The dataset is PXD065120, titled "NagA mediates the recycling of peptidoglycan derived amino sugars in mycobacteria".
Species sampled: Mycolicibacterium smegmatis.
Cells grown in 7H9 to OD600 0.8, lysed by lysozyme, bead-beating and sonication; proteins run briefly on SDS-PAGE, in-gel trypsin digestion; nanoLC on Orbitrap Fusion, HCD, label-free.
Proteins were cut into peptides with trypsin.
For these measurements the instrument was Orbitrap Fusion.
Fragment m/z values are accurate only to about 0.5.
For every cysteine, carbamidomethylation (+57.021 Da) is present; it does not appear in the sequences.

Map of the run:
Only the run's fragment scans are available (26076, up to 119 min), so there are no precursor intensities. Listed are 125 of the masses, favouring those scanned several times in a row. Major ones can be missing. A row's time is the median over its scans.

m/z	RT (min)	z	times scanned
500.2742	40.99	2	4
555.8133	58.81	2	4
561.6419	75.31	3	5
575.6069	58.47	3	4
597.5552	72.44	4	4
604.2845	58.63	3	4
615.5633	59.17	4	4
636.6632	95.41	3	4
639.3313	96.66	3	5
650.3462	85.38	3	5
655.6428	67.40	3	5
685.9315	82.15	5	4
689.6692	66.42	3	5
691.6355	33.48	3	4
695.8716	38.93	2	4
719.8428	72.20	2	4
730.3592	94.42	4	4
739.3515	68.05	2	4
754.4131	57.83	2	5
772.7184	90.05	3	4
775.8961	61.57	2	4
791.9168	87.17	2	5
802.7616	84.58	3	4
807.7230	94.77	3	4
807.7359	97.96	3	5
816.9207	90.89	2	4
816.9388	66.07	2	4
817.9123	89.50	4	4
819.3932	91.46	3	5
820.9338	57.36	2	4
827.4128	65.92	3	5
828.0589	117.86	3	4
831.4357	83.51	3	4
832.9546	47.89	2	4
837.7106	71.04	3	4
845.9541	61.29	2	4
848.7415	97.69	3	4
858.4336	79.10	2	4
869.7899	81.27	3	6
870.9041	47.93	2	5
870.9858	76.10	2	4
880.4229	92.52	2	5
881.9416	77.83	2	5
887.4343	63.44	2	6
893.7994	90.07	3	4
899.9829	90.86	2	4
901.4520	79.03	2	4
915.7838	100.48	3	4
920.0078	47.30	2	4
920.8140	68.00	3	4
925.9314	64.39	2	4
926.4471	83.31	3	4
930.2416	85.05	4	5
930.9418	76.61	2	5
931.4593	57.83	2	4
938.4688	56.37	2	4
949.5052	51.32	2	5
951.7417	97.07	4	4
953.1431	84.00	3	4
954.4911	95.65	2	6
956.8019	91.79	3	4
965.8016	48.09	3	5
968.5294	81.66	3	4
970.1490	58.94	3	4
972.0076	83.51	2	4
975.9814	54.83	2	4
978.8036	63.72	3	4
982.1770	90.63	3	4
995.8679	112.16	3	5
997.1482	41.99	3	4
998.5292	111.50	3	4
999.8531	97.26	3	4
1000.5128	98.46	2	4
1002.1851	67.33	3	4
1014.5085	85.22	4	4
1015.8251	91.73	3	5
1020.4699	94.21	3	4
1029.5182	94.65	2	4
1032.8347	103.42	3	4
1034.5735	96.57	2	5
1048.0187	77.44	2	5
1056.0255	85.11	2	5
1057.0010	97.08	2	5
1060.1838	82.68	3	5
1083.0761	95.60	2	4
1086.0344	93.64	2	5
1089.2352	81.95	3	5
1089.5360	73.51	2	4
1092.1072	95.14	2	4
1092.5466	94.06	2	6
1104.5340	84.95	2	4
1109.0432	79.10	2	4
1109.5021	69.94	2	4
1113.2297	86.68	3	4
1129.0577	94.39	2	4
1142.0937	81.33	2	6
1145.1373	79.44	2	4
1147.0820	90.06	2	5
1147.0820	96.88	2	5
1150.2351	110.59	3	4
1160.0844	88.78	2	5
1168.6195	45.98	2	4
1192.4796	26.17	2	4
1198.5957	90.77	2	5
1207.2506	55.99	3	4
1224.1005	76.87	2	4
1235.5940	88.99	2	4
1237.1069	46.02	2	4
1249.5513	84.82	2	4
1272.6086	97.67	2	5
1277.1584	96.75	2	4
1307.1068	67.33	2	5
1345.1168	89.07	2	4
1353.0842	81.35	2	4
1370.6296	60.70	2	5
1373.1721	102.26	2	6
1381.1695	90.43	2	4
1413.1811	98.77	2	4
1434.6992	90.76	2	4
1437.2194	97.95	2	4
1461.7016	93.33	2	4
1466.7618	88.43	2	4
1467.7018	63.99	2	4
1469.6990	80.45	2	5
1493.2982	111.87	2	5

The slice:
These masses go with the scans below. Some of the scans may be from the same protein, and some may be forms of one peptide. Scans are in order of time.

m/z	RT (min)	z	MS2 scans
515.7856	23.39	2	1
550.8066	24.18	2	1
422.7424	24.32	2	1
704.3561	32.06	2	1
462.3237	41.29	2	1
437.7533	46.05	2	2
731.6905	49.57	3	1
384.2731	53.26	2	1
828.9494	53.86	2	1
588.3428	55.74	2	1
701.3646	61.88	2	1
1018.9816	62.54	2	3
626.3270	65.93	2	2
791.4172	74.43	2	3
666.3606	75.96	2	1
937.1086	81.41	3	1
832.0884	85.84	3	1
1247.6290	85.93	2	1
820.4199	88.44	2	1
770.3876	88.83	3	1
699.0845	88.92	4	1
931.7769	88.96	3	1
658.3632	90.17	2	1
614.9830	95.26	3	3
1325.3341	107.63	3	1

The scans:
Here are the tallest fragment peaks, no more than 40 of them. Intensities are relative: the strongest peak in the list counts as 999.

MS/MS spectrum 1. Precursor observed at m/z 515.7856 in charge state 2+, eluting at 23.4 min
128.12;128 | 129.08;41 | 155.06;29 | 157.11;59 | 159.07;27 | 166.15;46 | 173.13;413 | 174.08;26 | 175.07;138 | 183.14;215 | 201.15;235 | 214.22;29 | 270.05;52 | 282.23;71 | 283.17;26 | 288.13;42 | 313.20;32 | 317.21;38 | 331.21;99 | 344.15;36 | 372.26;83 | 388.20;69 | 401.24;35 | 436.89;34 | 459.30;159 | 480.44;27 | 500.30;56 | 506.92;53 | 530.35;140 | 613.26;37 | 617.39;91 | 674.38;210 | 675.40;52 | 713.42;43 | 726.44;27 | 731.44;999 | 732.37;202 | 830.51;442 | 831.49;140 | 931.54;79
Putative peptide: VTVGGSAAAAAR
Certainty: confident
Protein: acyl-CoA oxidase (MSMEG_4474, A0R0Q9)
Peak identities:
128.12;128 ? | 129.08;41 ? | 155.06;29 ? | 157.11;59 y1-H2O | 159.07;27 ? | 166.15;46 ? | 173.13;413 a2 | 174.08;26 ? | 175.07;138 y1 | 183.14;215 b2-H2O | 201.15;235 b2 | 214.22;29 ? | 270.05;52 ? | 282.23;71 b3-H2O | 283.17;26 ? | 288.13;42 ? | 313.20;32 ? | 317.21;38 y3 | 331.21;99 ? | 344.15;36 ? | 372.26;83 ? | 388.20;69 y4 | 401.24;35 ? | 436.89;34 ? | 459.30;159 y5 | 480.44;27 ? | 500.30;56 ? | 506.92;53 prec-H2O 2+ | 530.35;140 y6 | 613.26;37 ? | 617.39;91 y7 | 674.38;210 y8 | 675.40;52 y8 13C | 713.42;43 y9-H2O | 726.44;27 ? | 731.44;999 y9 | 732.37;202 y9 13C | 830.51;442 y10 | 831.49;140 y10 13C | 931.54;79 y11

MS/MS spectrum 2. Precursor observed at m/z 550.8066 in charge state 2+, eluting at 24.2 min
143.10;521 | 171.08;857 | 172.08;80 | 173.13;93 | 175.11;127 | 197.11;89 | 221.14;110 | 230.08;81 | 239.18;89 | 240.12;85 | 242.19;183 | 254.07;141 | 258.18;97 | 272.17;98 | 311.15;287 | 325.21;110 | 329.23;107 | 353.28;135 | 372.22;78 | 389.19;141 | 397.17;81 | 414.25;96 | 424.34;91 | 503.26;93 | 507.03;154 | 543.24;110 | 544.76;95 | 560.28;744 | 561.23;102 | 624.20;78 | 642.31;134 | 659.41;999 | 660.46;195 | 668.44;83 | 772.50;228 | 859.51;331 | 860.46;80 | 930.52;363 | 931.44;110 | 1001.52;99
Putative peptide: VAASIVGNNQK
Certainty: confident
Protein: Enoyl-CoA hydratase, EchA16_2 (echA16, I7G714)
Peak identities:
143.10;521 a2 | 171.08;857 b2 | 172.08;80 ? | 173.13;93 ? | 175.11;127 ? | 197.11;89 ? | 221.14;110 ? | 230.08;81 ? | 239.18;89 ? | 240.12;85 ? | 242.19;183 b3 | 254.07;141 ? | 258.18;97 y2-NH3 | 272.17;98 ? | 311.15;287 b4-H2O | 325.21;110 ? | 329.23;107 b4 | 353.28;135 ? | 372.22;78 y3-NH3 | 389.19;141 y3 | 397.17;81 ? | 414.25;96 a5 | 424.34;91 b5-H2O | 503.26;93 y4 | 507.03;154 ? | 543.24;110 y5-NH3 | 544.76;95 ? | 560.28;744 y5 | 561.23;102 y5 13C | 624.20;78 ? | 642.31;134 y6-NH3 | 659.41;999 y6 | 660.46;195 y6 13C | 668.44;83 ? | 772.50;228 y7 | 859.51;331 y8 | 860.46;80 y8 13C | 930.52;363 y9 | 931.44;110 y9 13C | 1001.52;99 y10

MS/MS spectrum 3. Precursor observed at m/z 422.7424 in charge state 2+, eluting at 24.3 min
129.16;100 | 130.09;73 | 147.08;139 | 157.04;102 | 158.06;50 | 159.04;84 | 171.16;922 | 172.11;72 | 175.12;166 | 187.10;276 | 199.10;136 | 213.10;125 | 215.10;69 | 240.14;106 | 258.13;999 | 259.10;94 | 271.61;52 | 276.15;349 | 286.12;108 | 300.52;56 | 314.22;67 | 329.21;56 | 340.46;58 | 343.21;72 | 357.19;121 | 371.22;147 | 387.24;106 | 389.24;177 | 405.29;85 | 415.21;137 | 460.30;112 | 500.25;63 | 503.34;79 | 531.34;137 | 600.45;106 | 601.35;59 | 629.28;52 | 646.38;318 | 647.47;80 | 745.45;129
Putative peptide: VVDAAIEK
Certainty: confident
Protein: Protein glcG (MSMEI_1507, I7F8U3)
Peak identities:
129.16;100 y1-H2O | 130.09;73 ? | 147.08;139 y1 | 157.04;102 ? | 158.06;50 ? | 159.04;84 ? | 171.16;922 a2 | 172.11;72 ? | 175.12;166 ? | 187.10;276 ? | 199.10;136 b2 | 213.10;125 ? | 215.10;69 ? | 240.14;106 ? | 258.13;999 y2-H2O | 259.10;94 ? | 271.61;52 ? | 276.15;349 y2 | 286.12;108 a3 | 300.52;56 ? | 314.22;67 b3 | 329.21;56 ? | 340.46;58 ? | 343.21;72 ? | 357.19;121 a4 | 371.22;147 y3-H2O | 387.24;106 ? | 389.24;177 y3 | 405.29;85 ? | 415.21;137 ? | 460.30;112 y4 | 500.25;63 ? | 503.34;79 ? | 531.34;137 y5 | 600.45;106 ? | 601.35;59 ? | 629.28;52 y6-NH3 | 646.38;318 y6 | 647.47;80 y6 13C | 745.45;129 y7

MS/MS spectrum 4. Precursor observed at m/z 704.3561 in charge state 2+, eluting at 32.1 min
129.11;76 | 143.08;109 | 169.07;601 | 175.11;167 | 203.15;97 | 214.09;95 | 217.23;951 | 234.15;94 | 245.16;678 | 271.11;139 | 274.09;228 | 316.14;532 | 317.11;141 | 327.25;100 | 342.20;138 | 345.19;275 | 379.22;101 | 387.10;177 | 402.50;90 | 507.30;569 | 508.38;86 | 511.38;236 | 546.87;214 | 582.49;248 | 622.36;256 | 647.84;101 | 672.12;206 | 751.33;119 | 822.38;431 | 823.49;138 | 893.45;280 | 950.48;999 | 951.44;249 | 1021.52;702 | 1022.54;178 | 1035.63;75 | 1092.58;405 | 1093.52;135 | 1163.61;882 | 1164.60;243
Putative peptide: IMAAAGAAEDGFRK
Certainty: confident
Protein: acyl-CoA oxidase (MSMEG_4474, A0R0Q9)
Peak identities:
129.11;76 y1-H2O | 143.08;109 ? | 169.07;601 ? | 175.11;167 ? | 203.15;97 ? | 214.09;95 ? | 217.23;951 a2 | 234.15;94 ? | 245.16;678 b2 | 271.11;139 ? | 274.09;228 ? | 316.14;532 b3 | 317.11;141 ? | 327.25;100 ? | 342.20;138 ? | 345.19;275 ? | 379.22;101 ? | 387.10;177 b4 | 402.50;90 ? | 507.30;569 y4 | 508.38;86 y4 13C | 511.38;236 y10 2+ | 546.87;214 y11 2+ | 582.49;248 y12 2+ | 622.36;256 y5 | 647.84;101 y13 2+ | 672.12;206 ? | 751.33;119 y6 | 822.38;431 y7 | 823.49;138 y7 13C | 893.45;280 y8 | 950.48;999 y9 | 951.44;249 y9 13C | 1021.52;702 y10 | 1022.54;178 y10 13C | 1035.63;75 ? | 1092.58;405 y11 | 1093.52;135 y11 13C | 1163.61;882 y12 | 1164.60;243 y12 13C

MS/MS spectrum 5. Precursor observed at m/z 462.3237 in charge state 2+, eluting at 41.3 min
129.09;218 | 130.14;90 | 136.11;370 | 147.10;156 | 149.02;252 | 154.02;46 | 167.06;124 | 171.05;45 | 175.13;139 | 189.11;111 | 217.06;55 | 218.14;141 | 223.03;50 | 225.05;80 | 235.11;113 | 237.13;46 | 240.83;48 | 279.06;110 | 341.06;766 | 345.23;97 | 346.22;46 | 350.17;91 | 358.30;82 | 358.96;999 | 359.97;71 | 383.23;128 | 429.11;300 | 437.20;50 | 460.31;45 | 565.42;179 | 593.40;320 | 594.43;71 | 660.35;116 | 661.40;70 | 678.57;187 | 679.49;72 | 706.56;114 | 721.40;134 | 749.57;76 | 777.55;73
Putative peptide: RLLPLIAK
Certainty: confident
Protein: acyl-CoA oxidase (MSMEG_4474, A0R0Q9)
Peak identities:
129.09;218 a1 or y1-H2O | 130.14;90 ? | 136.11;370 ? | 147.10;156 y1 | 149.02;252 ? | 154.02;46 ? | 167.06;124 ? | 171.05;45 ? | 175.13;139 ? | 189.11;111 ? | 217.06;55 ? | 218.14;141 y2 | 223.03;50 ? | 225.05;80 ? | 235.11;113 ? | 237.13;46 ? | 240.83;48 ? | 279.06;110 ? | 341.06;766 ? | 345.23;97 ? | 346.22;46 ? | 350.17;91 ? | 358.30;82 ? | 358.96;999 ? | 359.97;71 ? | 383.23;128 b3 | 429.11;300 ? | 437.20;50 ? | 460.31;45 ? | 565.42;179 a5 | 593.40;320 b5 | 594.43;71 b5 13C | 660.35;116 ? | 661.40;70 ? | 678.57;187 ? | 679.49;72 ? | 706.56;114 b6 | 721.40;134 ? | 749.57;76 ? | 777.55;73 b7

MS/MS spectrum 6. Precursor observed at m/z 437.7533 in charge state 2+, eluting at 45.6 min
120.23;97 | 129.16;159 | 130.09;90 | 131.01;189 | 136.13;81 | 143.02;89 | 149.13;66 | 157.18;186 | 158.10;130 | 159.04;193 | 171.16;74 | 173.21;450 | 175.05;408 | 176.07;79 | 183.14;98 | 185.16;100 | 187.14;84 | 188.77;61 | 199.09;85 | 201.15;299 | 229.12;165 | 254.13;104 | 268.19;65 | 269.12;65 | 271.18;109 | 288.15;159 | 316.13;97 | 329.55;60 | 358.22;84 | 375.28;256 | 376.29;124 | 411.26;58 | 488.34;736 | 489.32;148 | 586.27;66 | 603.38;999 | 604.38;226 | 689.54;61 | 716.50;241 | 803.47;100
Putative peptide: ASIDISIR
Certainty: confident
Protein: Protein glcG (MSMEI_1507, I7F8U3)
Peak identities:
120.23;97 ? | 129.16;159 ? | 130.09;90 ? | 131.01;189 a2 | 136.13;81 ? | 143.02;89 ? | 149.13;66 ? | 157.18;186 y1-H2O | 158.10;130 ? | 159.04;193 b2 | 171.16;74 ? | 173.21;450 ? | 175.05;408 y1 | 176.07;79 ? | 183.14;98 ? | 185.16;100 ? | 187.14;84 ? | 188.77;61 ? | 199.09;85 ? | 201.15;299 ? | 229.12;165 ? | 254.13;104 b3-H2O | 268.19;65 ? | 269.12;65 ? | 271.18;109 y2-NH3 | 288.15;159 y2 | 316.13;97 ? | 329.55;60 ? | 358.22;84 y3-NH3 | 375.28;256 y3 | 376.29;124 ? | 411.26;58 ? | 488.34;736 y4 | 489.32;148 y4 13C | 586.27;66 y5-NH3 | 603.38;999 y5 | 604.38;226 y5 13C | 689.54;61 ? | 716.50;241 y6 | 803.47;100 y7

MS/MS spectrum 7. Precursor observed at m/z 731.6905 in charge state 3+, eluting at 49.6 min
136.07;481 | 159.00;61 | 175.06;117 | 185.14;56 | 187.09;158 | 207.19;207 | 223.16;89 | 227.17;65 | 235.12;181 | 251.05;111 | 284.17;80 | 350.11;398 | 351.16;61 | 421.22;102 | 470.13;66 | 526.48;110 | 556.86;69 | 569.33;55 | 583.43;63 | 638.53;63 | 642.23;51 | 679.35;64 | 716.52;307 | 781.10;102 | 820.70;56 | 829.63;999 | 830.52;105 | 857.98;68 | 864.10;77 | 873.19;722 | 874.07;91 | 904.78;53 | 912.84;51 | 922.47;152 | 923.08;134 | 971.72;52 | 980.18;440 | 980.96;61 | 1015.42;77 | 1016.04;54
Putative peptide: YADVSPEGVYSSPIENPGRR
Certainty: confident
Protein: acyl-CoA oxidase (MSMEG_4474, A0R0Q9)
Peak identities:
136.07;481 Imm-Y | 159.00;61 ? | 175.06;117 y1 | 185.14;56 ? | 187.09;158 ? | 207.19;207 a2 | 223.16;89 ? | 227.17;65 ? | 235.12;181 b2 | 251.05;111 ? | 284.17;80 ? | 350.11;398 b3 | 351.16;61 b3 13C | 421.22;102 y7 2+ or a4 | 470.13;66 ? | 526.48;110 ? | 556.86;69 y10 2+ | 569.33;55 ? | 583.43;63 ? | 638.53;63 y11 2+ | 642.23;51 ? | 679.35;64 ? | 716.52;307 y13 2+ | 781.10;102 y14 2+ | 820.70;56 ? | 829.63;999 y15 2+ | 830.52;105 ? | 857.98;68 ? | 864.10;77 y16-H2O 2+ | 873.19;722 y16 2+ | 874.07;91 ? | 904.78;53 ? | 912.84;51 ? | 922.47;152 y17 2+ | 923.08;134 ? | 971.72;52 ? | 980.18;440 y18 2+ | 980.96;61 ? | 1015.42;77 y19 2+ | 1016.04;54 ?

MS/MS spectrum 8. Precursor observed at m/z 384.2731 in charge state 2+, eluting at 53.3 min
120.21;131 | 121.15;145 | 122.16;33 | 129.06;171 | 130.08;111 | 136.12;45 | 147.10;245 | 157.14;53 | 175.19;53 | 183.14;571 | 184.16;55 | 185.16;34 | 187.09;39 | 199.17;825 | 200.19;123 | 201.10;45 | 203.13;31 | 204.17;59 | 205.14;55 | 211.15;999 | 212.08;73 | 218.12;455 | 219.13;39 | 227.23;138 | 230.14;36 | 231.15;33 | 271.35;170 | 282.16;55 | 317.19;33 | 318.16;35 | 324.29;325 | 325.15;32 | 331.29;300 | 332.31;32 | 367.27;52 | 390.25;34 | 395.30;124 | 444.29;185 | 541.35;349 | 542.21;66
Relative to scan 5, the neutral mass is about 156.10 Da lighter. Recurring here: that scan's y1 and y2. Moved by the same mass: scan 5's b3 to 227.23 (b2 here).
Putative peptide: LLPLIAK
Certainty: confident
Protein: acyl-CoA oxidase (MSMEG_4474, A0R0Q9)
Peak identities:
120.21;131 ? | 121.15;145 ? | 122.16;33 ? | 129.06;171 y1-H2O | 130.08;111 ? | 136.12;45 ? | 147.10;245 y1 | 157.14;53 ? | 175.19;53 ? | 183.14;571 ? | 184.16;55 ? | 185.16;34 ? | 187.09;39 ? | 199.17;825 a2 | 200.19;123 ? | 201.10;45 ? | 203.13;31 ? | 204.17;59 ? | 205.14;55 ? | 211.15;999 ? | 212.08;73 ? | 218.12;455 y2 | 219.13;39 ? | 227.23;138 b2 | 230.14;36 ? | 231.15;33 ? | 271.35;170 y5 2+ | 282.16;55 ? | 317.19;33 ? | 318.16;35 ? | 324.29;325 b3 | 325.15;32 ? | 331.29;300 y3 | 332.31;32 ? | 367.27;52 ? | 390.25;34 ? | 395.30;124 ? | 444.29;185 y4 | 541.35;349 y5 | 542.21;66 y5 13C

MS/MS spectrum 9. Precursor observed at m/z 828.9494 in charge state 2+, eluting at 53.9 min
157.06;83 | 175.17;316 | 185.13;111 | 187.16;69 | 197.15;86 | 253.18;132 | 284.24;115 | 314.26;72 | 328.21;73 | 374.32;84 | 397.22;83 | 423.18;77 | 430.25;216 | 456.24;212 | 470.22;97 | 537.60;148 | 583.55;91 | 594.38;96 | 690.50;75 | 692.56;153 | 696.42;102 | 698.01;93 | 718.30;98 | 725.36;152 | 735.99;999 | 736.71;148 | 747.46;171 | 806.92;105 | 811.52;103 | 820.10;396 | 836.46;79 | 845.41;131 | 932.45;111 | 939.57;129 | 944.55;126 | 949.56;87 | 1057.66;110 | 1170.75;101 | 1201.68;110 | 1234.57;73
Putative peptide: ADSPVLLVDTTDRVR
Certainty: confident
Protein: Enoyl-CoA hydratase, EchA16_2 (echA16, I7G714)
Peak identities:
157.06;83 y1-H2O | 175.17;316 y1 | 185.13;111 ? | 187.16;69 b2 | 197.15;86 ? | 253.18;132 ? | 284.24;115 ? | 314.26;72 ? | 328.21;73 ? | 374.32;84 ? | 397.22;83 ? | 423.18;77 ? | 430.25;216 y3 | 456.24;212 ? | 470.22;97 b5 | 537.60;148 ? | 583.55;91 ? | 594.38;96 y10 2+ | 690.50;75 ? | 692.56;153 y12 2+ or b13 2+ | 696.42;102 b7 | 698.01;93 ? | 718.30;98 ? | 725.36;152 ? | 735.99;999 y13 2+ | 736.71;148 ? | 747.46;171 y6 | 806.92;105 ? | 811.52;103 ? | 820.10;396 prec-H2O 2+ | 836.46;79 ? | 845.41;131 y7-NH3 | 932.45;111 ? | 939.57;129 ? | 944.55;126 y8-NH3 | 949.56;87 ? | 1057.66;110 y9-NH3 | 1170.75;101 y10-NH3 | 1201.68;110 ? | 1234.57;73 ?

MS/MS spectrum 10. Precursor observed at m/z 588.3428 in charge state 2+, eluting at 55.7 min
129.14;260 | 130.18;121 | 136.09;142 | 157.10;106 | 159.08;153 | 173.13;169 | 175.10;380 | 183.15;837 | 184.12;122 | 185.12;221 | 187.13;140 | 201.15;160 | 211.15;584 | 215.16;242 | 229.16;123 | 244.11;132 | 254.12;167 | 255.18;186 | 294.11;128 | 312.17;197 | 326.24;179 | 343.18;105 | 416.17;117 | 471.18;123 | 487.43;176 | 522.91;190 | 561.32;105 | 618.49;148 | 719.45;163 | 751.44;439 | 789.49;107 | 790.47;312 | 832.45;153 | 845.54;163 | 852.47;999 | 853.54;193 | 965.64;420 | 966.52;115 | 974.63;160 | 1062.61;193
Putative peptide: LPLTYTIQAR
Certainty: confident
Protein: Methyltransferase type 11 (MSMEI_0531, I7FWK6)
Peak identities:
129.14;260 ? | 130.18;121 ? | 136.09;142 Imm-Y | 157.10;106 y1-H2O | 159.08;153 ? | 173.13;169 ? | 175.10;380 y1 | 183.15;837 a2 | 184.12;122 ? | 185.12;221 ? | 187.13;140 ? | 201.15;160 ? | 211.15;584 b2 | 215.16;242 ? | 229.16;123 y2-NH3 | 244.11;132 ? | 254.12;167 ? | 255.18;186 ? | 294.11;128 ? | 312.17;197 ? | 326.24;179 ? | 343.18;105 ? | 416.17;117 ? | 471.18;123 ? | 487.43;176 y4 | 522.91;190 y9-H2O 2+ | 561.32;105 ? | 618.49;148 ? | 719.45;163 ? | 751.44;439 y6 | 789.49;107 ? | 790.47;312 ? | 832.45;153 ? | 845.54;163 ? | 852.47;999 y7 | 853.54;193 y7 13C | 965.64;420 y8 | 966.52;115 y8 13C | 974.63;160 ? | 1062.61;193 y9

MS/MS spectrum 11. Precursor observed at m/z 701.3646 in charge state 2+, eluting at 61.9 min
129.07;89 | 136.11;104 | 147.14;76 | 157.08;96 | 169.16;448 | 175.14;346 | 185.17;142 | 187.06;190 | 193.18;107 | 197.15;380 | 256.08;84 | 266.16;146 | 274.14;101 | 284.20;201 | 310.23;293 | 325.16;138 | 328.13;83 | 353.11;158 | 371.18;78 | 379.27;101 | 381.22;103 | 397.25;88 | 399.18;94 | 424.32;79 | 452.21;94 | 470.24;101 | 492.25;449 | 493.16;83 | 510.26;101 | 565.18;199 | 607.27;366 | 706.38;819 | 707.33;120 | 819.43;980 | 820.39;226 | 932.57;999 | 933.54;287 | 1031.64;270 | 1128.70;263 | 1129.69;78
Compared with scan 9, the neutral mass is about 255.17 Da lighter. The peaks in common include that scan's b2, b5 and y1. Shifted by that mass: scan 9's y6 to 492.25 (y4 here).
Putative peptide: ADSPVLLVDTTDR
Certainty: confident
Protein: Enoyl-CoA hydratase, EchA16_2 (echA16, I7G714)
Peak identities:
129.07;89 ? | 136.11;104 ? | 147.14;76 ? | 157.08;96 y1-H2O | 169.16;448 b2-H2O | 175.14;346 y1 | 185.17;142 ? | 187.06;190 b2 | 193.18;107 ? | 197.15;380 ? | 256.08;84 b3-H2O | 266.16;146 ? | 274.14;101 b3 | 284.20;201 ? | 310.23;293 ? | 325.16;138 ? | 328.13;83 ? | 353.11;158 b4-H2O | 371.18;78 b4 | 379.27;101 ? | 381.22;103 ? | 397.25;88 ? | 399.18;94 ? | 424.32;79 ? | 452.21;94 b5-H2O | 470.24;101 b5 | 492.25;449 y4 | 493.16;83 y4 13C | 510.26;101 ? | 565.18;199 y10 2+ or b6-H2O | 607.27;366 y5 | 706.38;819 y6 | 707.33;120 y6 13C | 819.43;980 y7 | 820.39;226 y7 13C | 932.57;999 y8 | 933.54;287 y8 13C | 1031.64;270 y9 | 1128.70;263 y10 | 1129.69;78 y10 13C

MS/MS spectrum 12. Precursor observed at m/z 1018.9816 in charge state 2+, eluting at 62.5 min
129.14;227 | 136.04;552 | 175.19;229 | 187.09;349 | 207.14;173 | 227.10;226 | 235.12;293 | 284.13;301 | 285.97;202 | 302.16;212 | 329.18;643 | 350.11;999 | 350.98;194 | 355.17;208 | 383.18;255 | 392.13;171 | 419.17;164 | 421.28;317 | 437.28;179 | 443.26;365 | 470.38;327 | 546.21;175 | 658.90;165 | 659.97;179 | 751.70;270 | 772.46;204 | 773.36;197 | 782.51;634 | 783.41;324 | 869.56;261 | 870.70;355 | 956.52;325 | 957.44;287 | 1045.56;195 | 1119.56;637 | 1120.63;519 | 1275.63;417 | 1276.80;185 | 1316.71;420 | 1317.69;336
Relative to scan 7, the neutral mass is about 156.10 Da lighter. Shared peaks include scan 7's b2, b3 and y1. Moved by the same mass, divided by the ion's charge: that scan's y15 2+ to 751.70 (y14 2+ here).
Putative peptide: YADVSPEGVYSSPIENPGR
Certainty: confident
Protein: acyl-CoA oxidase (MSMEG_4474, A0R0Q9)
Peak identities:
129.14;227 ? | 136.04;552 ? | 175.19;229 y1 | 187.09;349 ? | 207.14;173 a2 | 227.10;226 ? | 235.12;293 b2 | 284.13;301 ? | 285.97;202 ? | 302.16;212 ? | 329.18;643 y3 | 350.11;999 b3 | 350.98;194 b3 13C | 355.17;208 ? | 383.18;255 ? | 392.13;171 ? | 419.17;164 ? | 421.28;317 ? | 437.28;179 ? | 443.26;365 y4 | 470.38;327 ? | 546.21;175 ? | 658.90;165 ? | 659.97;179 ? | 751.70;270 y14 2+ | 772.46;204 ? | 773.36;197 ? | 782.51;634 y7 | 783.41;324 y7 13C | 869.56;261 y8 | 870.70;355 ? | 956.52;325 y9 | 957.44;287 ? | 1045.56;195 ? | 1119.56;637 y10 | 1120.63;519 y10 13C | 1275.63;417 y12 | 1276.80;185 y12 13C | 1316.71;420 ? | 1317.69;336 ?

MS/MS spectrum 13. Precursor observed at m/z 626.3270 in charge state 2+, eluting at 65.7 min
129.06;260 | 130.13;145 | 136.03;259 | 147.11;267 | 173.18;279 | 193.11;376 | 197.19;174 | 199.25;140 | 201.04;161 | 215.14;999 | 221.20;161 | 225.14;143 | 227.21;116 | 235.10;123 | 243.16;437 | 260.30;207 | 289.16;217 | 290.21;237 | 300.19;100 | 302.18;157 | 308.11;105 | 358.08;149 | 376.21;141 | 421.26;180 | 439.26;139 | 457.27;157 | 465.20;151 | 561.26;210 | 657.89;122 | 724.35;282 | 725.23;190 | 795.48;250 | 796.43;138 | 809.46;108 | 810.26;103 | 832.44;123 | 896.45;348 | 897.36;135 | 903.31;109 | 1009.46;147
Putative peptide: ELLTAYADDIK
Certainty: confident
Protein: acyl-CoA oxidase (MSMEG_4474, A0R0Q9)
Peak identities:
129.06;260 y1-H2O | 130.13;145 ? | 136.03;259 Imm-Y | 147.11;267 y1 | 173.18;279 ? | 193.11;376 ? | 197.19;174 ? | 199.25;140 ? | 201.04;161 ? | 215.14;999 a2 | 221.20;161 ? | 225.14;143 b2-H2O | 227.21;116 ? | 235.10;123 ? | 243.16;437 b2 | 260.30;207 y2 | 289.16;217 ? | 290.21;237 ? | 300.19;100 ? | 302.18;157 ? | 308.11;105 ? | 358.08;149 ? | 376.21;141 ? | 421.26;180 ? | 439.26;139 b4-H2O | 457.27;157 b4 | 465.20;151 ? | 561.26;210 y5 | 657.89;122 ? | 724.35;282 y6 | 725.23;190 ? | 795.48;250 y7 | 796.43;138 y7 13C | 809.46;108 ? | 810.26;103 ? | 832.44;123 ? | 896.45;348 y8 | 897.36;135 y8 13C | 903.31;109 ? | 1009.46;147 y9

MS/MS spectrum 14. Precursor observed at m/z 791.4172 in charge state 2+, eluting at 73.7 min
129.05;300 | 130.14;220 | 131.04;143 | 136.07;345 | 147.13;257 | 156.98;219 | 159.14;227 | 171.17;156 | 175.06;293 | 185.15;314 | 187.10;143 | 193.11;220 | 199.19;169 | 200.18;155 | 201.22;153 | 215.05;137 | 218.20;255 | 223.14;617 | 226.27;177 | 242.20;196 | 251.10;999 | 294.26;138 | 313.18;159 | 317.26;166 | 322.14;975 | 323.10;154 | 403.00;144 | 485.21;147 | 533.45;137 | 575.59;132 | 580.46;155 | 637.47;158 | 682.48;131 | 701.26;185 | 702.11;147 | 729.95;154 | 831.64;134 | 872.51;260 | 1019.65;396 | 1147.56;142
Putative peptide: SYALQFAQNELVAK
Certainty: confident
Protein: acyl-CoA oxidase (MSMEG_4474, A0R0Q9)
Peak identities:
129.05;300 y1-H2O | 130.14;220 ? | 131.04;143 ? | 136.07;345 Imm-Y | 147.13;257 y1 | 156.98;219 ? | 159.14;227 ? | 171.17;156 ? | 175.06;293 ? | 185.15;314 ? | 187.10;143 ? | 193.11;220 ? | 199.19;169 ? | 200.18;155 ? | 201.22;153 ? | 215.05;137 ? | 218.20;255 y2 | 223.14;617 a2 | 226.27;177 ? | 242.20;196 ? | 251.10;999 b2 | 294.26;138 a3 | 313.18;159 ? | 317.26;166 y3 | 322.14;975 b3 | 323.10;154 ? | 403.00;144 ? | 485.21;147 ? | 533.45;137 ? | 575.59;132 ? | 580.46;155 ? | 637.47;158 ? | 682.48;131 ? | 701.26;185 ? | 702.11;147 ? | 729.95;154 ? | 831.64;134 ? | 872.51;260 y8 | 1019.65;396 y9 | 1147.56;142 y10

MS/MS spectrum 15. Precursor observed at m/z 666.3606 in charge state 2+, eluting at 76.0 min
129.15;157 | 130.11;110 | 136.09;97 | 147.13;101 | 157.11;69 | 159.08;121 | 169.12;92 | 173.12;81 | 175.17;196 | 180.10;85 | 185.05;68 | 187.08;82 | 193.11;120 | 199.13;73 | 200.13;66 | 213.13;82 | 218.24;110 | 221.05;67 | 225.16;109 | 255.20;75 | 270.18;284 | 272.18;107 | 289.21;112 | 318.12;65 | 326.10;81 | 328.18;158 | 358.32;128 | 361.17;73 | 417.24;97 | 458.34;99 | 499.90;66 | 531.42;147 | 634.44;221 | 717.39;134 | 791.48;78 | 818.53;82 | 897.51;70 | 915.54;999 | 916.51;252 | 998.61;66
Putative peptide: VGLM(ox)PTWGLSVR
Certainty: confident
Protein: Enoyl-CoA hydratase, EchA16_2 (echA16, I7G714)
Peak identities:
129.15;157 a2 | 130.11;110 ? | 136.09;97 ? | 147.13;101 ? | 157.11;69 ? | 159.08;121 Imm-W | 169.12;92 ? | 173.12;81 ? | 175.17;196 y1 | 180.10;85 ? | 185.05;68 ? | 187.08;82 ? | 193.11;120 ? | 199.13;73 ? | 200.13;66 ? | 213.13;82 ? | 218.24;110 ? | 221.05;67 ? | 225.16;109 ? | 255.20;75 ? | 270.18;284 b3 | 272.18;107 ? | 289.21;112 ? | 318.12;65 ? | 326.10;81 ? | 328.18;158 ? | 358.32;128 ? | 361.17;73 y3 | 417.24;97 b4 | 458.34;99 y8 2+ | 499.90;66 ? | 531.42;147 y5 | 634.44;221 ? | 717.39;134 y6 | 791.48;78 ? | 818.53;82 y7 | 897.51;70 y8-H2O | 915.54;999 y8 | 916.51;252 y8 13C | 998.61;66 ?

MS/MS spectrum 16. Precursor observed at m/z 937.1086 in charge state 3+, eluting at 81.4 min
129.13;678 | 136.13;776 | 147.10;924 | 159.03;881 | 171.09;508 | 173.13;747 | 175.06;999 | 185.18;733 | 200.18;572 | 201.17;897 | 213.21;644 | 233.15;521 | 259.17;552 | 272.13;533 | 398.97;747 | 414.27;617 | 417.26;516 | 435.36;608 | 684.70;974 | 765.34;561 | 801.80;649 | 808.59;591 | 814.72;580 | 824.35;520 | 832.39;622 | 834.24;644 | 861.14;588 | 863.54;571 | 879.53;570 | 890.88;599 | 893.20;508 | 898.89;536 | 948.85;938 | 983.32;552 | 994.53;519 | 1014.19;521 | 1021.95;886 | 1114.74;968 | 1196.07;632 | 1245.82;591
Putative peptide: EM(ox)SAFDAFNAVQDHVLHAAQAHIDR
Certainty: fairly confident
Protein: acyl-CoA oxidase (MSMEG_4474, A0R0Q9)
Peak identities:
129.13;678 ? | 136.13;776 ? | 147.10;924 ? | 159.03;881 ? | 171.09;508 ? | 173.13;747 ? | 175.06;999 y1 | 185.18;733 ? | 200.18;572 ? | 201.17;897 ? | 213.21;644 ? | 233.15;521 ? | 259.17;552 ? | 272.13;533 ? | 398.97;747 ? | 414.27;617 ? | 417.26;516 ? | 435.36;608 ? | 684.70;974 y12 2+ | 765.34;561 ? | 801.80;649 ? | 808.59;591 ? | 814.72;580 ? | 824.35;520 ? | 832.39;622 ? | 834.24;644 ? | 861.14;588 ? | 863.54;571 ? | 879.53;570 ? | 890.88;599 y16 2+ | 893.20;508 ? | 898.89;536 ? | 948.85;938 ? | 983.32;552 ? | 994.53;519 ? | 1014.19;521 ? | 1021.95;886 y18 2+ | 1114.74;968 y20 2+ | 1196.07;632 ? | 1245.82;591 ?

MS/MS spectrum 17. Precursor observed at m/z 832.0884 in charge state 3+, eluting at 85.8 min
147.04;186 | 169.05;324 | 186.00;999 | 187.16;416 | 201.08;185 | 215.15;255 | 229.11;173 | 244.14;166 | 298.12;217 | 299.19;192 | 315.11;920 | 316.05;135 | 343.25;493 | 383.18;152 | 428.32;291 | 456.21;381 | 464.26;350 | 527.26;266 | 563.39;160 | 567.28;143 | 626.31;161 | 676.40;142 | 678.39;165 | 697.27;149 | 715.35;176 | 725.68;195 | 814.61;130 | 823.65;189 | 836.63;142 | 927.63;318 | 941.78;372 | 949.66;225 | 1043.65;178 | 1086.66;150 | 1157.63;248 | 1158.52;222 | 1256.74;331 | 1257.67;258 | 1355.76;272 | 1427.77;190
Putative peptide: ANEIGQPMNIAVVDDGGHLVAFAR
Certainty: fairly confident
Protein: Protein glcG (MSMEI_1507, I7F8U3)
Peak identities:
147.04;186 ? | 169.05;324 b2-NH3 | 186.00;999 b2 | 187.16;416 ? | 201.08;185 ? | 215.15;255 ? | 229.11;173 y2-NH3 | 244.14;166 ? | 298.12;217 b3-NH3 | 299.19;192 ? | 315.11;920 b3 | 316.05;135 ? | 343.25;493 ? | 383.18;152 ? | 428.32;291 b4 | 456.21;381 ? | 464.26;350 y4 | 527.26;266 ? | 563.39;160 y5 | 567.28;143 ? | 626.31;161 ? | 676.40;142 y6 | 678.39;165 y13 2+ | 697.27;149 ? | 715.35;176 ? | 725.68;195 ? | 814.61;130 ? | 823.65;189 ? | 836.63;142 ? | 927.63;318 y9 | 941.78;372 y18 2+ | 949.66;225 ? | 1043.65;178 ? | 1086.66;150 ? | 1157.63;248 y11 | 1158.52;222 y11 13C | 1256.74;331 y12 | 1257.67;258 y12 13C | 1355.76;272 y13 | 1427.77;190 ?

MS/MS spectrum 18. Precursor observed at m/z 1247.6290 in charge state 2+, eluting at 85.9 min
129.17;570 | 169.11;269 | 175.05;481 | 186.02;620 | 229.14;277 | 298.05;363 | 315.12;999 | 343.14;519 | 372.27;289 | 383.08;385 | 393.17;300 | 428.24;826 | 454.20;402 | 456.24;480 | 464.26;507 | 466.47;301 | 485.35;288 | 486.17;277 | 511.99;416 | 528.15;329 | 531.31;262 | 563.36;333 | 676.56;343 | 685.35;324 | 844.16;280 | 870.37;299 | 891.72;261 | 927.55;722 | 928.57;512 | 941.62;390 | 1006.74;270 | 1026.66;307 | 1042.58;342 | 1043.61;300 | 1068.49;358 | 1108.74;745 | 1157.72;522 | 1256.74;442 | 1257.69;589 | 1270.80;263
Same neutral mass as scan 17, in a different charge state and at about the same time. The peaks in common include scan 17's b4, y4, y5, y6, y9, y11, y12 and y18 2+.
Putative peptide: ANEIGQPMNIAVVDDGGHLVAFAR
Certainty: confident
Protein: Protein glcG (MSMEI_1507, I7F8U3)
Peak identities:
129.17;570 ? | 169.11;269 b2-NH3 | 175.05;481 y1 | 186.02;620 b2 | 229.14;277 y2-NH3 | 298.05;363 b3-NH3 | 315.12;999 b3 | 343.14;519 ? | 372.27;289 ? | 383.08;385 ? | 393.17;300 y3 | 428.24;826 b4 | 454.20;402 ? | 456.24;480 ? | 464.26;507 y4 | 466.47;301 ? | 485.35;288 b5 | 486.17;277 ? | 511.99;416 ? | 528.15;329 ? | 531.31;262 ? | 563.36;333 y5 | 676.56;343 y6 | 685.35;324 ? | 844.16;280 ? | 870.37;299 y8 | 891.72;261 ? | 927.55;722 y9 | 928.57;512 y9 13C | 941.62;390 y18 2+ | 1006.74;270 ? | 1026.66;307 ? | 1042.58;342 y10 | 1043.61;300 ? | 1068.49;358 b10 | 1108.74;745 ? | 1157.72;522 y11 | 1256.74;442 y12 | 1257.69;589 ? | 1270.80;263 ?

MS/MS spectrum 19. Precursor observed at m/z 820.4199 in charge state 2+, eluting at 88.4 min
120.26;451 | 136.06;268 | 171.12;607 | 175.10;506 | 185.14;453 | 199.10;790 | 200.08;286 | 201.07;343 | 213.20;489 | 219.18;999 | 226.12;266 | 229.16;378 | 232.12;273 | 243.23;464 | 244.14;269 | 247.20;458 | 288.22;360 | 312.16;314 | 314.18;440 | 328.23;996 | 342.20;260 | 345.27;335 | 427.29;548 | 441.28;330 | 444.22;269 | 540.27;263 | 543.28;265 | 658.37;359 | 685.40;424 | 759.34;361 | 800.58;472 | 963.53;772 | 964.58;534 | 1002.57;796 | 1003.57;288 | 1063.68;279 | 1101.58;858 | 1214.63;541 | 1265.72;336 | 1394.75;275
Putative peptide: FVESDVYDAAVVLGR
Certainty: confident
Protein: Methyltransferase type 11 (MSMEI_0531, I7FWK6)
Peak identities:
120.26;451 ? | 136.06;268 Imm-Y | 171.12;607 ? | 175.10;506 y1 | 185.14;453 ? | 199.10;790 ? | 200.08;286 ? | 201.07;343 ? | 213.20;489 ? | 219.18;999 a2 | 226.12;266 ? | 229.16;378 b2-H2O | 232.12;273 y2 | 243.23;464 ? | 244.14;269 ? | 247.20;458 b2 | 288.22;360 ? | 312.16;314 ? | 314.18;440 ? | 328.23;996 y3-NH3 | 342.20;260 ? | 345.27;335 y3 | 427.29;548 y4-NH3 | 441.28;330 ? | 444.22;269 y4 | 540.27;263 ? | 543.28;265 y5 | 658.37;359 ? | 685.40;424 y7 | 759.34;361 ? | 800.58;472 y8 | 963.53;772 y9 | 964.58;534 y9 13C | 1002.57;796 ? | 1003.57;288 ? | 1063.68;279 ? | 1101.58;858 ? | 1214.63;541 ? | 1265.72;336 ? | 1394.75;275 ?

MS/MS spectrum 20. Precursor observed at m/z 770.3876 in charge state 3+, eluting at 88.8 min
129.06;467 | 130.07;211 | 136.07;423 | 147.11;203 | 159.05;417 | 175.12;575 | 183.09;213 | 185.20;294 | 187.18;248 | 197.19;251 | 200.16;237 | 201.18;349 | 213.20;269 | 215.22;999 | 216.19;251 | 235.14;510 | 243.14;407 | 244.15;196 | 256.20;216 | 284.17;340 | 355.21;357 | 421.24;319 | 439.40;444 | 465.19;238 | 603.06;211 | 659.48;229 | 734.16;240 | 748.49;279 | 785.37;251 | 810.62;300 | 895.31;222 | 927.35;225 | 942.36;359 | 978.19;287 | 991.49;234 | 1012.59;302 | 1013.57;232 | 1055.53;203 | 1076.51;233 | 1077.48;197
Putative peptide: ELLTAYADDIKGM(ox)SPVEWVR
Certainty: fairly confident
Protein: acyl-CoA oxidase (MSMEG_4474, A0R0Q9)
Peak identities:
129.06;467 ? | 130.07;211 ? | 136.07;423 Imm-Y | 147.11;203 ? | 159.05;417 Imm-W | 175.12;575 y1 | 183.09;213 ? | 185.20;294 ? | 187.18;248 ? | 197.19;251 ? | 200.16;237 ? | 201.18;349 ? | 213.20;269 ? | 215.22;999 a2 | 216.19;251 ? | 235.14;510 ? | 243.14;407 b2 | 244.15;196 ? | 256.20;216 y2-H2O | 284.17;340 ? | 355.21;357 ? | 421.24;319 ? | 439.40;444 b8 2+ or b4-H2O | 465.19;238 ? | 603.06;211 y10 2+ | 659.48;229 y11 2+ | 734.16;240 ? | 748.49;279 ? | 785.37;251 y6 | 810.62;300 ? | 895.31;222 ? | 927.35;225 y16 2+ | 942.36;359 ? | 978.19;287 ? | 991.49;234 ? | 1012.59;302 ? | 1013.57;232 ? | 1055.53;203 ? | 1076.51;233 y9 | 1077.48;197 y9 13C

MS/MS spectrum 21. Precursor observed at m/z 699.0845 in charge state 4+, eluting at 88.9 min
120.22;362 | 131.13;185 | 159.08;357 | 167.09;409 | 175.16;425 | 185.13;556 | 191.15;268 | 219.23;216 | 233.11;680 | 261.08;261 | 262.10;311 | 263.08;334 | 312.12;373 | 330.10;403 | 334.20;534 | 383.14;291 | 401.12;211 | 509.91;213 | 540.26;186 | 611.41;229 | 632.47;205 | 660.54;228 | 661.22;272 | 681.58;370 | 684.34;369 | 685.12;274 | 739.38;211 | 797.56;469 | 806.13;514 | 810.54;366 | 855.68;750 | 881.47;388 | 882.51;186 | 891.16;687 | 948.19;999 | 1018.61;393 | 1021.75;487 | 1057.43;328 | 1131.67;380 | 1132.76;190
Relative to scan 16, this peptide measures about 16.00 Da lighter. The peaks in common include scan 16's y1, y12 2+, y16 2+ and y18 2+.
Putative peptide: EMSAFDAFNAVQDHVLHAAQAHIDR
Certainty: confident
Protein: acyl-CoA oxidase (MSMEG_4474, A0R0Q9)
Peak identities:
120.22;362 Imm-F | 131.13;185 b2 2+ | 159.08;357 ? | 167.09;409 ? | 175.16;425 y1 | 185.13;556 ? | 191.15;268 ? | 219.23;216 ? | 233.11;680 a2 | 261.08;261 b2 | 262.10;311 ? | 263.08;334 ? | 312.12;373 ? | 330.10;403 ? | 334.20;534 ? | 383.14;291 ? | 401.12;211 b4-H2O | 509.91;213 y9 2+ | 540.26;186 y4 | 611.41;229 y5 | 632.47;205 y17 3+ or b17-H2O 3+ | 660.54;228 ? | 661.22;272 ? | 681.58;370 y18 3+ | 684.34;369 y12 2+ | 685.12;274 ? | 739.38;211 y6 | 797.56;469 ? | 806.13;514 y14 2+ | 810.54;366 y7 | 855.68;750 y15 2+ | 881.47;388 y8 | 882.51;186 y8 13C | 891.16;687 y16 2+ | 948.19;999 y17 2+ | 1018.61;393 y9 | 1021.75;487 y18 2+ | 1057.43;328 y19 2+ | 1131.67;380 y10 | 1132.76;190 y10 13C

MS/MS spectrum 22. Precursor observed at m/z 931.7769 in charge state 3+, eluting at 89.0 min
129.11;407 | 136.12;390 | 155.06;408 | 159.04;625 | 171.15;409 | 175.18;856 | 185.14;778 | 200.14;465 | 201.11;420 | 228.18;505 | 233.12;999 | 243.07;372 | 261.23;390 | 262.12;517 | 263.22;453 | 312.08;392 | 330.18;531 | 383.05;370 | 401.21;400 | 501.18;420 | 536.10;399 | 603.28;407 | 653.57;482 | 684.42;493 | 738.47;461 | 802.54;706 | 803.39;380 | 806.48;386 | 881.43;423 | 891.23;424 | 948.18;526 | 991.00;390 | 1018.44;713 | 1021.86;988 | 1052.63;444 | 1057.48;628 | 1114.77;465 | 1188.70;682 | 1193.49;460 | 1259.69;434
Same neutral mass as scan 21, in a different charge state and at about the same time. Shared peaks include that scan's y1, y8, y9, y12 2+, y16 2+, y17 2+, y18 2+ and y19 2+.
Putative peptide: EMSAFDAFNAVQDHVLHAAQAHIDR
Certainty: fairly confident
Protein: acyl-CoA oxidase (MSMEG_4474, A0R0Q9)
Peak identities:
129.11;407 ? | 136.12;390 ? | 155.06;408 ? | 159.04;625 ? | 171.15;409 ? | 175.18;856 y1 | 185.14;778 ? | 200.14;465 ? | 201.11;420 ? | 228.18;505 ? | 233.12;999 a2 | 243.07;372 ? | 261.23;390 b2 | 262.12;517 ? | 263.22;453 ? | 312.08;392 ? | 330.18;531 ? | 383.05;370 ? | 401.21;400 ? | 501.18;420 ? | 536.10;399 ? | 603.28;407 ? | 653.57;482 ? | 684.42;493 y12 2+ | 738.47;461 ? | 802.54;706 ? | 803.39;380 ? | 806.48;386 ? | 881.43;423 y8 | 891.23;424 y16 2+ | 948.18;526 y17 2+ | 991.00;390 ? | 1018.44;713 y9 | 1021.86;988 y18 2+ | 1052.63;444 ? | 1057.48;628 y19 2+ | 1114.77;465 y20 2+ | 1188.70;682 ? | 1193.49;460 ? | 1259.69;434 ?

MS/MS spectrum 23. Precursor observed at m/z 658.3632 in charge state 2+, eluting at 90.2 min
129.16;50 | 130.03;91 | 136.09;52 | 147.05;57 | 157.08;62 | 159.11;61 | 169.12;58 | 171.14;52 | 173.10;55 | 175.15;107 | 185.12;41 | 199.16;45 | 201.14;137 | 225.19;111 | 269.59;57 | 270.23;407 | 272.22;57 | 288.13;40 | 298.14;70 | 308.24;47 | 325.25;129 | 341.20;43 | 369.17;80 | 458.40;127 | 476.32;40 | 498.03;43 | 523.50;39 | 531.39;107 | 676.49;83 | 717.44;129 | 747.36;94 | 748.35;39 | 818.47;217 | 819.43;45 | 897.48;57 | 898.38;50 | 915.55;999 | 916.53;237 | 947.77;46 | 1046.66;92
Against scan 15, the neutral mass is about 15.99 Da lighter. The peaks in common include that scan's b3, y1, y5, y6, y7, y8 and y8 2+.
Putative peptide: VGLMPTWGLSVR
Certainty: confident
Protein: Enoyl-CoA hydratase, EchA16_2 (echA16, I7G714)
Peak identities:
129.16;50 a2 | 130.03;91 ? | 136.09;52 ? | 147.05;57 ? | 157.08;62 ? | 159.11;61 Imm-W | 169.12;58 ? | 171.14;52 ? | 173.10;55 ? | 175.15;107 y1 | 185.12;41 ? | 199.16;45 ? | 201.14;137 ? | 225.19;111 ? | 269.59;57 ? | 270.23;407 b3 | 272.22;57 ? | 288.13;40 ? | 298.14;70 ? | 308.24;47 ? | 325.25;129 ? | 341.20;43 ? | 369.17;80 ? | 458.40;127 y8 2+ | 476.32;40 ? | 498.03;43 ? | 523.50;39 ? | 531.39;107 y5 | 676.49;83 ? | 717.44;129 y6 | 747.36;94 ? | 748.35;39 ? | 818.47;217 y7 | 819.43;45 y7 13C | 897.48;57 y8-H2O | 898.38;50 ? | 915.55;999 y8 | 916.53;237 y8 13C | 947.77;46 ? | 1046.66;92 y9

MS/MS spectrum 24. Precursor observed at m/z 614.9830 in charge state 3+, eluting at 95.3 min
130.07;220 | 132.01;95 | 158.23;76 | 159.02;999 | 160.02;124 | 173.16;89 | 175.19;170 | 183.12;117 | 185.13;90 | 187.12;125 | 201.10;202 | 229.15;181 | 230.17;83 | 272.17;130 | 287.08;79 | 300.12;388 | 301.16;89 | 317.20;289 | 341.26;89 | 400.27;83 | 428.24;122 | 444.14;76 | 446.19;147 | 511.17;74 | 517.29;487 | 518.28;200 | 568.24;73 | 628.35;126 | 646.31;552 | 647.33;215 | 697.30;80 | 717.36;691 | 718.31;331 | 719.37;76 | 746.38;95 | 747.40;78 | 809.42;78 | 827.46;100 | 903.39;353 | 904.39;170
Putative peptide: IDALQTGGALWAEAEAAR
Certainty: confident
Protein: Enoyl-CoA hydratase, EchA16_2 (echA16, I7G714)
Peak identities:
130.07;220 ? | 132.01;95 ? | 158.23;76 y1-NH3 | 159.02;999 Imm-W | 160.02;124 ? | 173.16;89 ? | 175.19;170 y1 | 183.12;117 ? | 185.13;90 ? | 187.12;125 ? | 201.10;202 a2 | 229.15;181 b2 | 230.17;83 ? | 272.17;130 a3 | 287.08;79 ? | 300.12;388 b3 | 301.16;89 ? | 317.20;289 y3 | 341.26;89 ? | 400.27;83 ? | 428.24;122 y4-H2O | 444.14;76 ? | 446.19;147 y4 | 511.17;74 ? | 517.29;487 y5 | 518.28;200 y5 13C | 568.24;73 ? | 628.35;126 y6-H2O | 646.31;552 y6 | 647.33;215 y6 13C | 697.30;80 ? | 717.36;691 y7 | 718.31;331 y7 13C | 719.37;76 ? | 746.38;95 ? | 747.40;78 ? | 809.42;78 b9-H2O | 827.46;100 b9 | 903.39;353 y8 | 904.39;170 y8 13C

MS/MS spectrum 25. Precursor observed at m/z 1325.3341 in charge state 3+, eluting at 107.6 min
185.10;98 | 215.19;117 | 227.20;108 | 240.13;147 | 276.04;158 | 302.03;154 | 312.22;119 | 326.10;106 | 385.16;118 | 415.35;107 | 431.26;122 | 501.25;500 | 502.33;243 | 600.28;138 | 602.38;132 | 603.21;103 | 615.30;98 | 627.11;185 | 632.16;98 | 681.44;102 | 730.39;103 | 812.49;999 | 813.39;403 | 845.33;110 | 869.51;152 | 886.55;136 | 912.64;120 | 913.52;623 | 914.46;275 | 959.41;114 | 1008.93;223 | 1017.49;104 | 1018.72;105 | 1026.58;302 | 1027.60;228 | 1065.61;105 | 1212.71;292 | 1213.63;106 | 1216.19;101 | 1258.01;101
Putative peptide: SREPGTSEDGVQFVDTDTLLAESDVLSVLTPLTPQTR
Certainty: fairly confident
Protein: D-isomer specific 2-hydroxyacid dehydrogenase NAD-binding protein (MSMEI_2469, I7G083)
Peak identities:
185.10;98 ? | 215.19;117 ? | 227.20;108 ? | 240.13;147 ? | 276.04;158 y2 | 302.03;154 ? | 312.22;119 ? | 326.10;106 ? | 385.16;118 ? | 415.35;107 ? | 431.26;122 ? | 501.25;500 y4 | 502.33;243 ? | 600.28;138 a6 | 602.38;132 y5 | 603.21;103 ? | 615.30;98 ? | 627.11;185 ? | 632.16;98 ? | 681.44;102 ? | 730.39;103 ? | 812.49;999 y7 | 813.39;403 y7 13C | 845.33;110 ? | 869.51;152 ? | 886.55;136 ? | 912.64;120 ? | 913.52;623 y8 | 914.46;275 y8 13C | 959.41;114 b9 | 1008.93;223 b19-H2O 2+ | 1017.49;104 ? | 1018.72;105 ? | 1026.58;302 y9 | 1027.60;228 y9 13C | 1065.61;105 b20-H2O 2+ | 1212.71;292 y11 | 1213.63;106 y11 13C | 1216.19;101 ? | 1258.01;101 ?

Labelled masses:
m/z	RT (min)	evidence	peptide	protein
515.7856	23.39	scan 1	VTVGGSAAAAAR	acyl-CoA oxidase (A0R0Q9)
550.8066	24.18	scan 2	VAASIVGNNQK	echA16
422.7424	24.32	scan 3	VVDAAIEK	Protein glcG (I7F8U3)
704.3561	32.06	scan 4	IMAAAGAAEDGFRK	acyl-CoA oxidase (A0R0Q9)
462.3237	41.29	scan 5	RLLPLIAK	acyl-CoA oxidase (A0R0Q9)
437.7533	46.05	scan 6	ASIDISIR	Protein glcG (I7F8U3)
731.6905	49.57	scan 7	YADVSPEGVYSSPIENPGRR	acyl-CoA oxidase (A0R0Q9)
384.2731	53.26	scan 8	LLPLIAK	acyl-CoA oxidase (A0R0Q9)
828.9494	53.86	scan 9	ADSPVLLVDTTDRVR	echA16
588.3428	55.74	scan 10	LPLTYTIQAR	Methyltransferase type 11 (I7FWK6)
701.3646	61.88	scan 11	ADSPVLLVDTTDR	echA16
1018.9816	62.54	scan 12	YADVSPEGVYSSPIENPGR	acyl-CoA oxidase (A0R0Q9)
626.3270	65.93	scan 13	ELLTAYADDIK	acyl-CoA oxidase (A0R0Q9)
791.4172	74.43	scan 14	SYALQFAQNELVAK	acyl-CoA oxidase (A0R0Q9)
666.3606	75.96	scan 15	VGLM(ox)PTWGLSVR	echA16
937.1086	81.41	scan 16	EM(ox)SAFDAFNAVQDHVLHAAQAHIDR	acyl-CoA oxidase (A0R0Q9)
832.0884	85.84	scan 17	ANEIGQPMNIAVVDDGGHLVAFAR	Protein glcG (I7F8U3)
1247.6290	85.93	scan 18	ANEIGQPMNIAVVDDGGHLVAFAR	Protein glcG (I7F8U3)
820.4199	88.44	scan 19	FVESDVYDAAVVLGR	Methyltransferase type 11 (I7FWK6)
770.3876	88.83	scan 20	ELLTAYADDIKGM(ox)SPVEWVR	acyl-CoA oxidase (A0R0Q9)
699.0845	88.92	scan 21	EMSAFDAFNAVQDHVLHAAQAHIDR	acyl-CoA oxidase (A0R0Q9)
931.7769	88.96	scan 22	EMSAFDAFNAVQDHVLHAAQAHIDR	acyl-CoA oxidase (A0R0Q9)
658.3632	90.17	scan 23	VGLMPTWGLSVR	echA16
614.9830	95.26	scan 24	IDALQTGGALWAEAEAAR	echA16
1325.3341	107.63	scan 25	SREPGTSEDGVQFVDTDTLLAESDVLSVLTPLTPQTR	D-isomer specific 2-hydroxyacid dehydrogenase NAD-binding protein (I7G083)

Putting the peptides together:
- Scans 1, 4, 5, 7, 8, 12, 13, 14, 16, 20, 21 and 22: 10 peptides of acyl-CoA oxidase (MSMEG_4474, A0R0Q9). These scans cover residues 53-66, 251-270, 283-294, 330-351, 433-452 and 519-543 of its 640 residues.
- Scans 2, 9, 11, 15, 23 and 24: 5 peptides of Enoyl-CoA hydratase, EchA16_2 (echA16, I7G714). These scans cover residues 5-19, 131-142, 189-199 and 211-228 of its 255 residues.
- Scans 3, 6, 17 and 18: 3 peptides of Protein glcG (MSMEI_1507, I7F8U3). These scans cover residues 12-43 and 50-57 of its 132 residues.
- Scans 10 and 19: 2 peptides of Methyltransferase type 11 (MSMEI_0531, I7FWK6). These scans cover residues 104-118 and 264-273 of its 275 residues.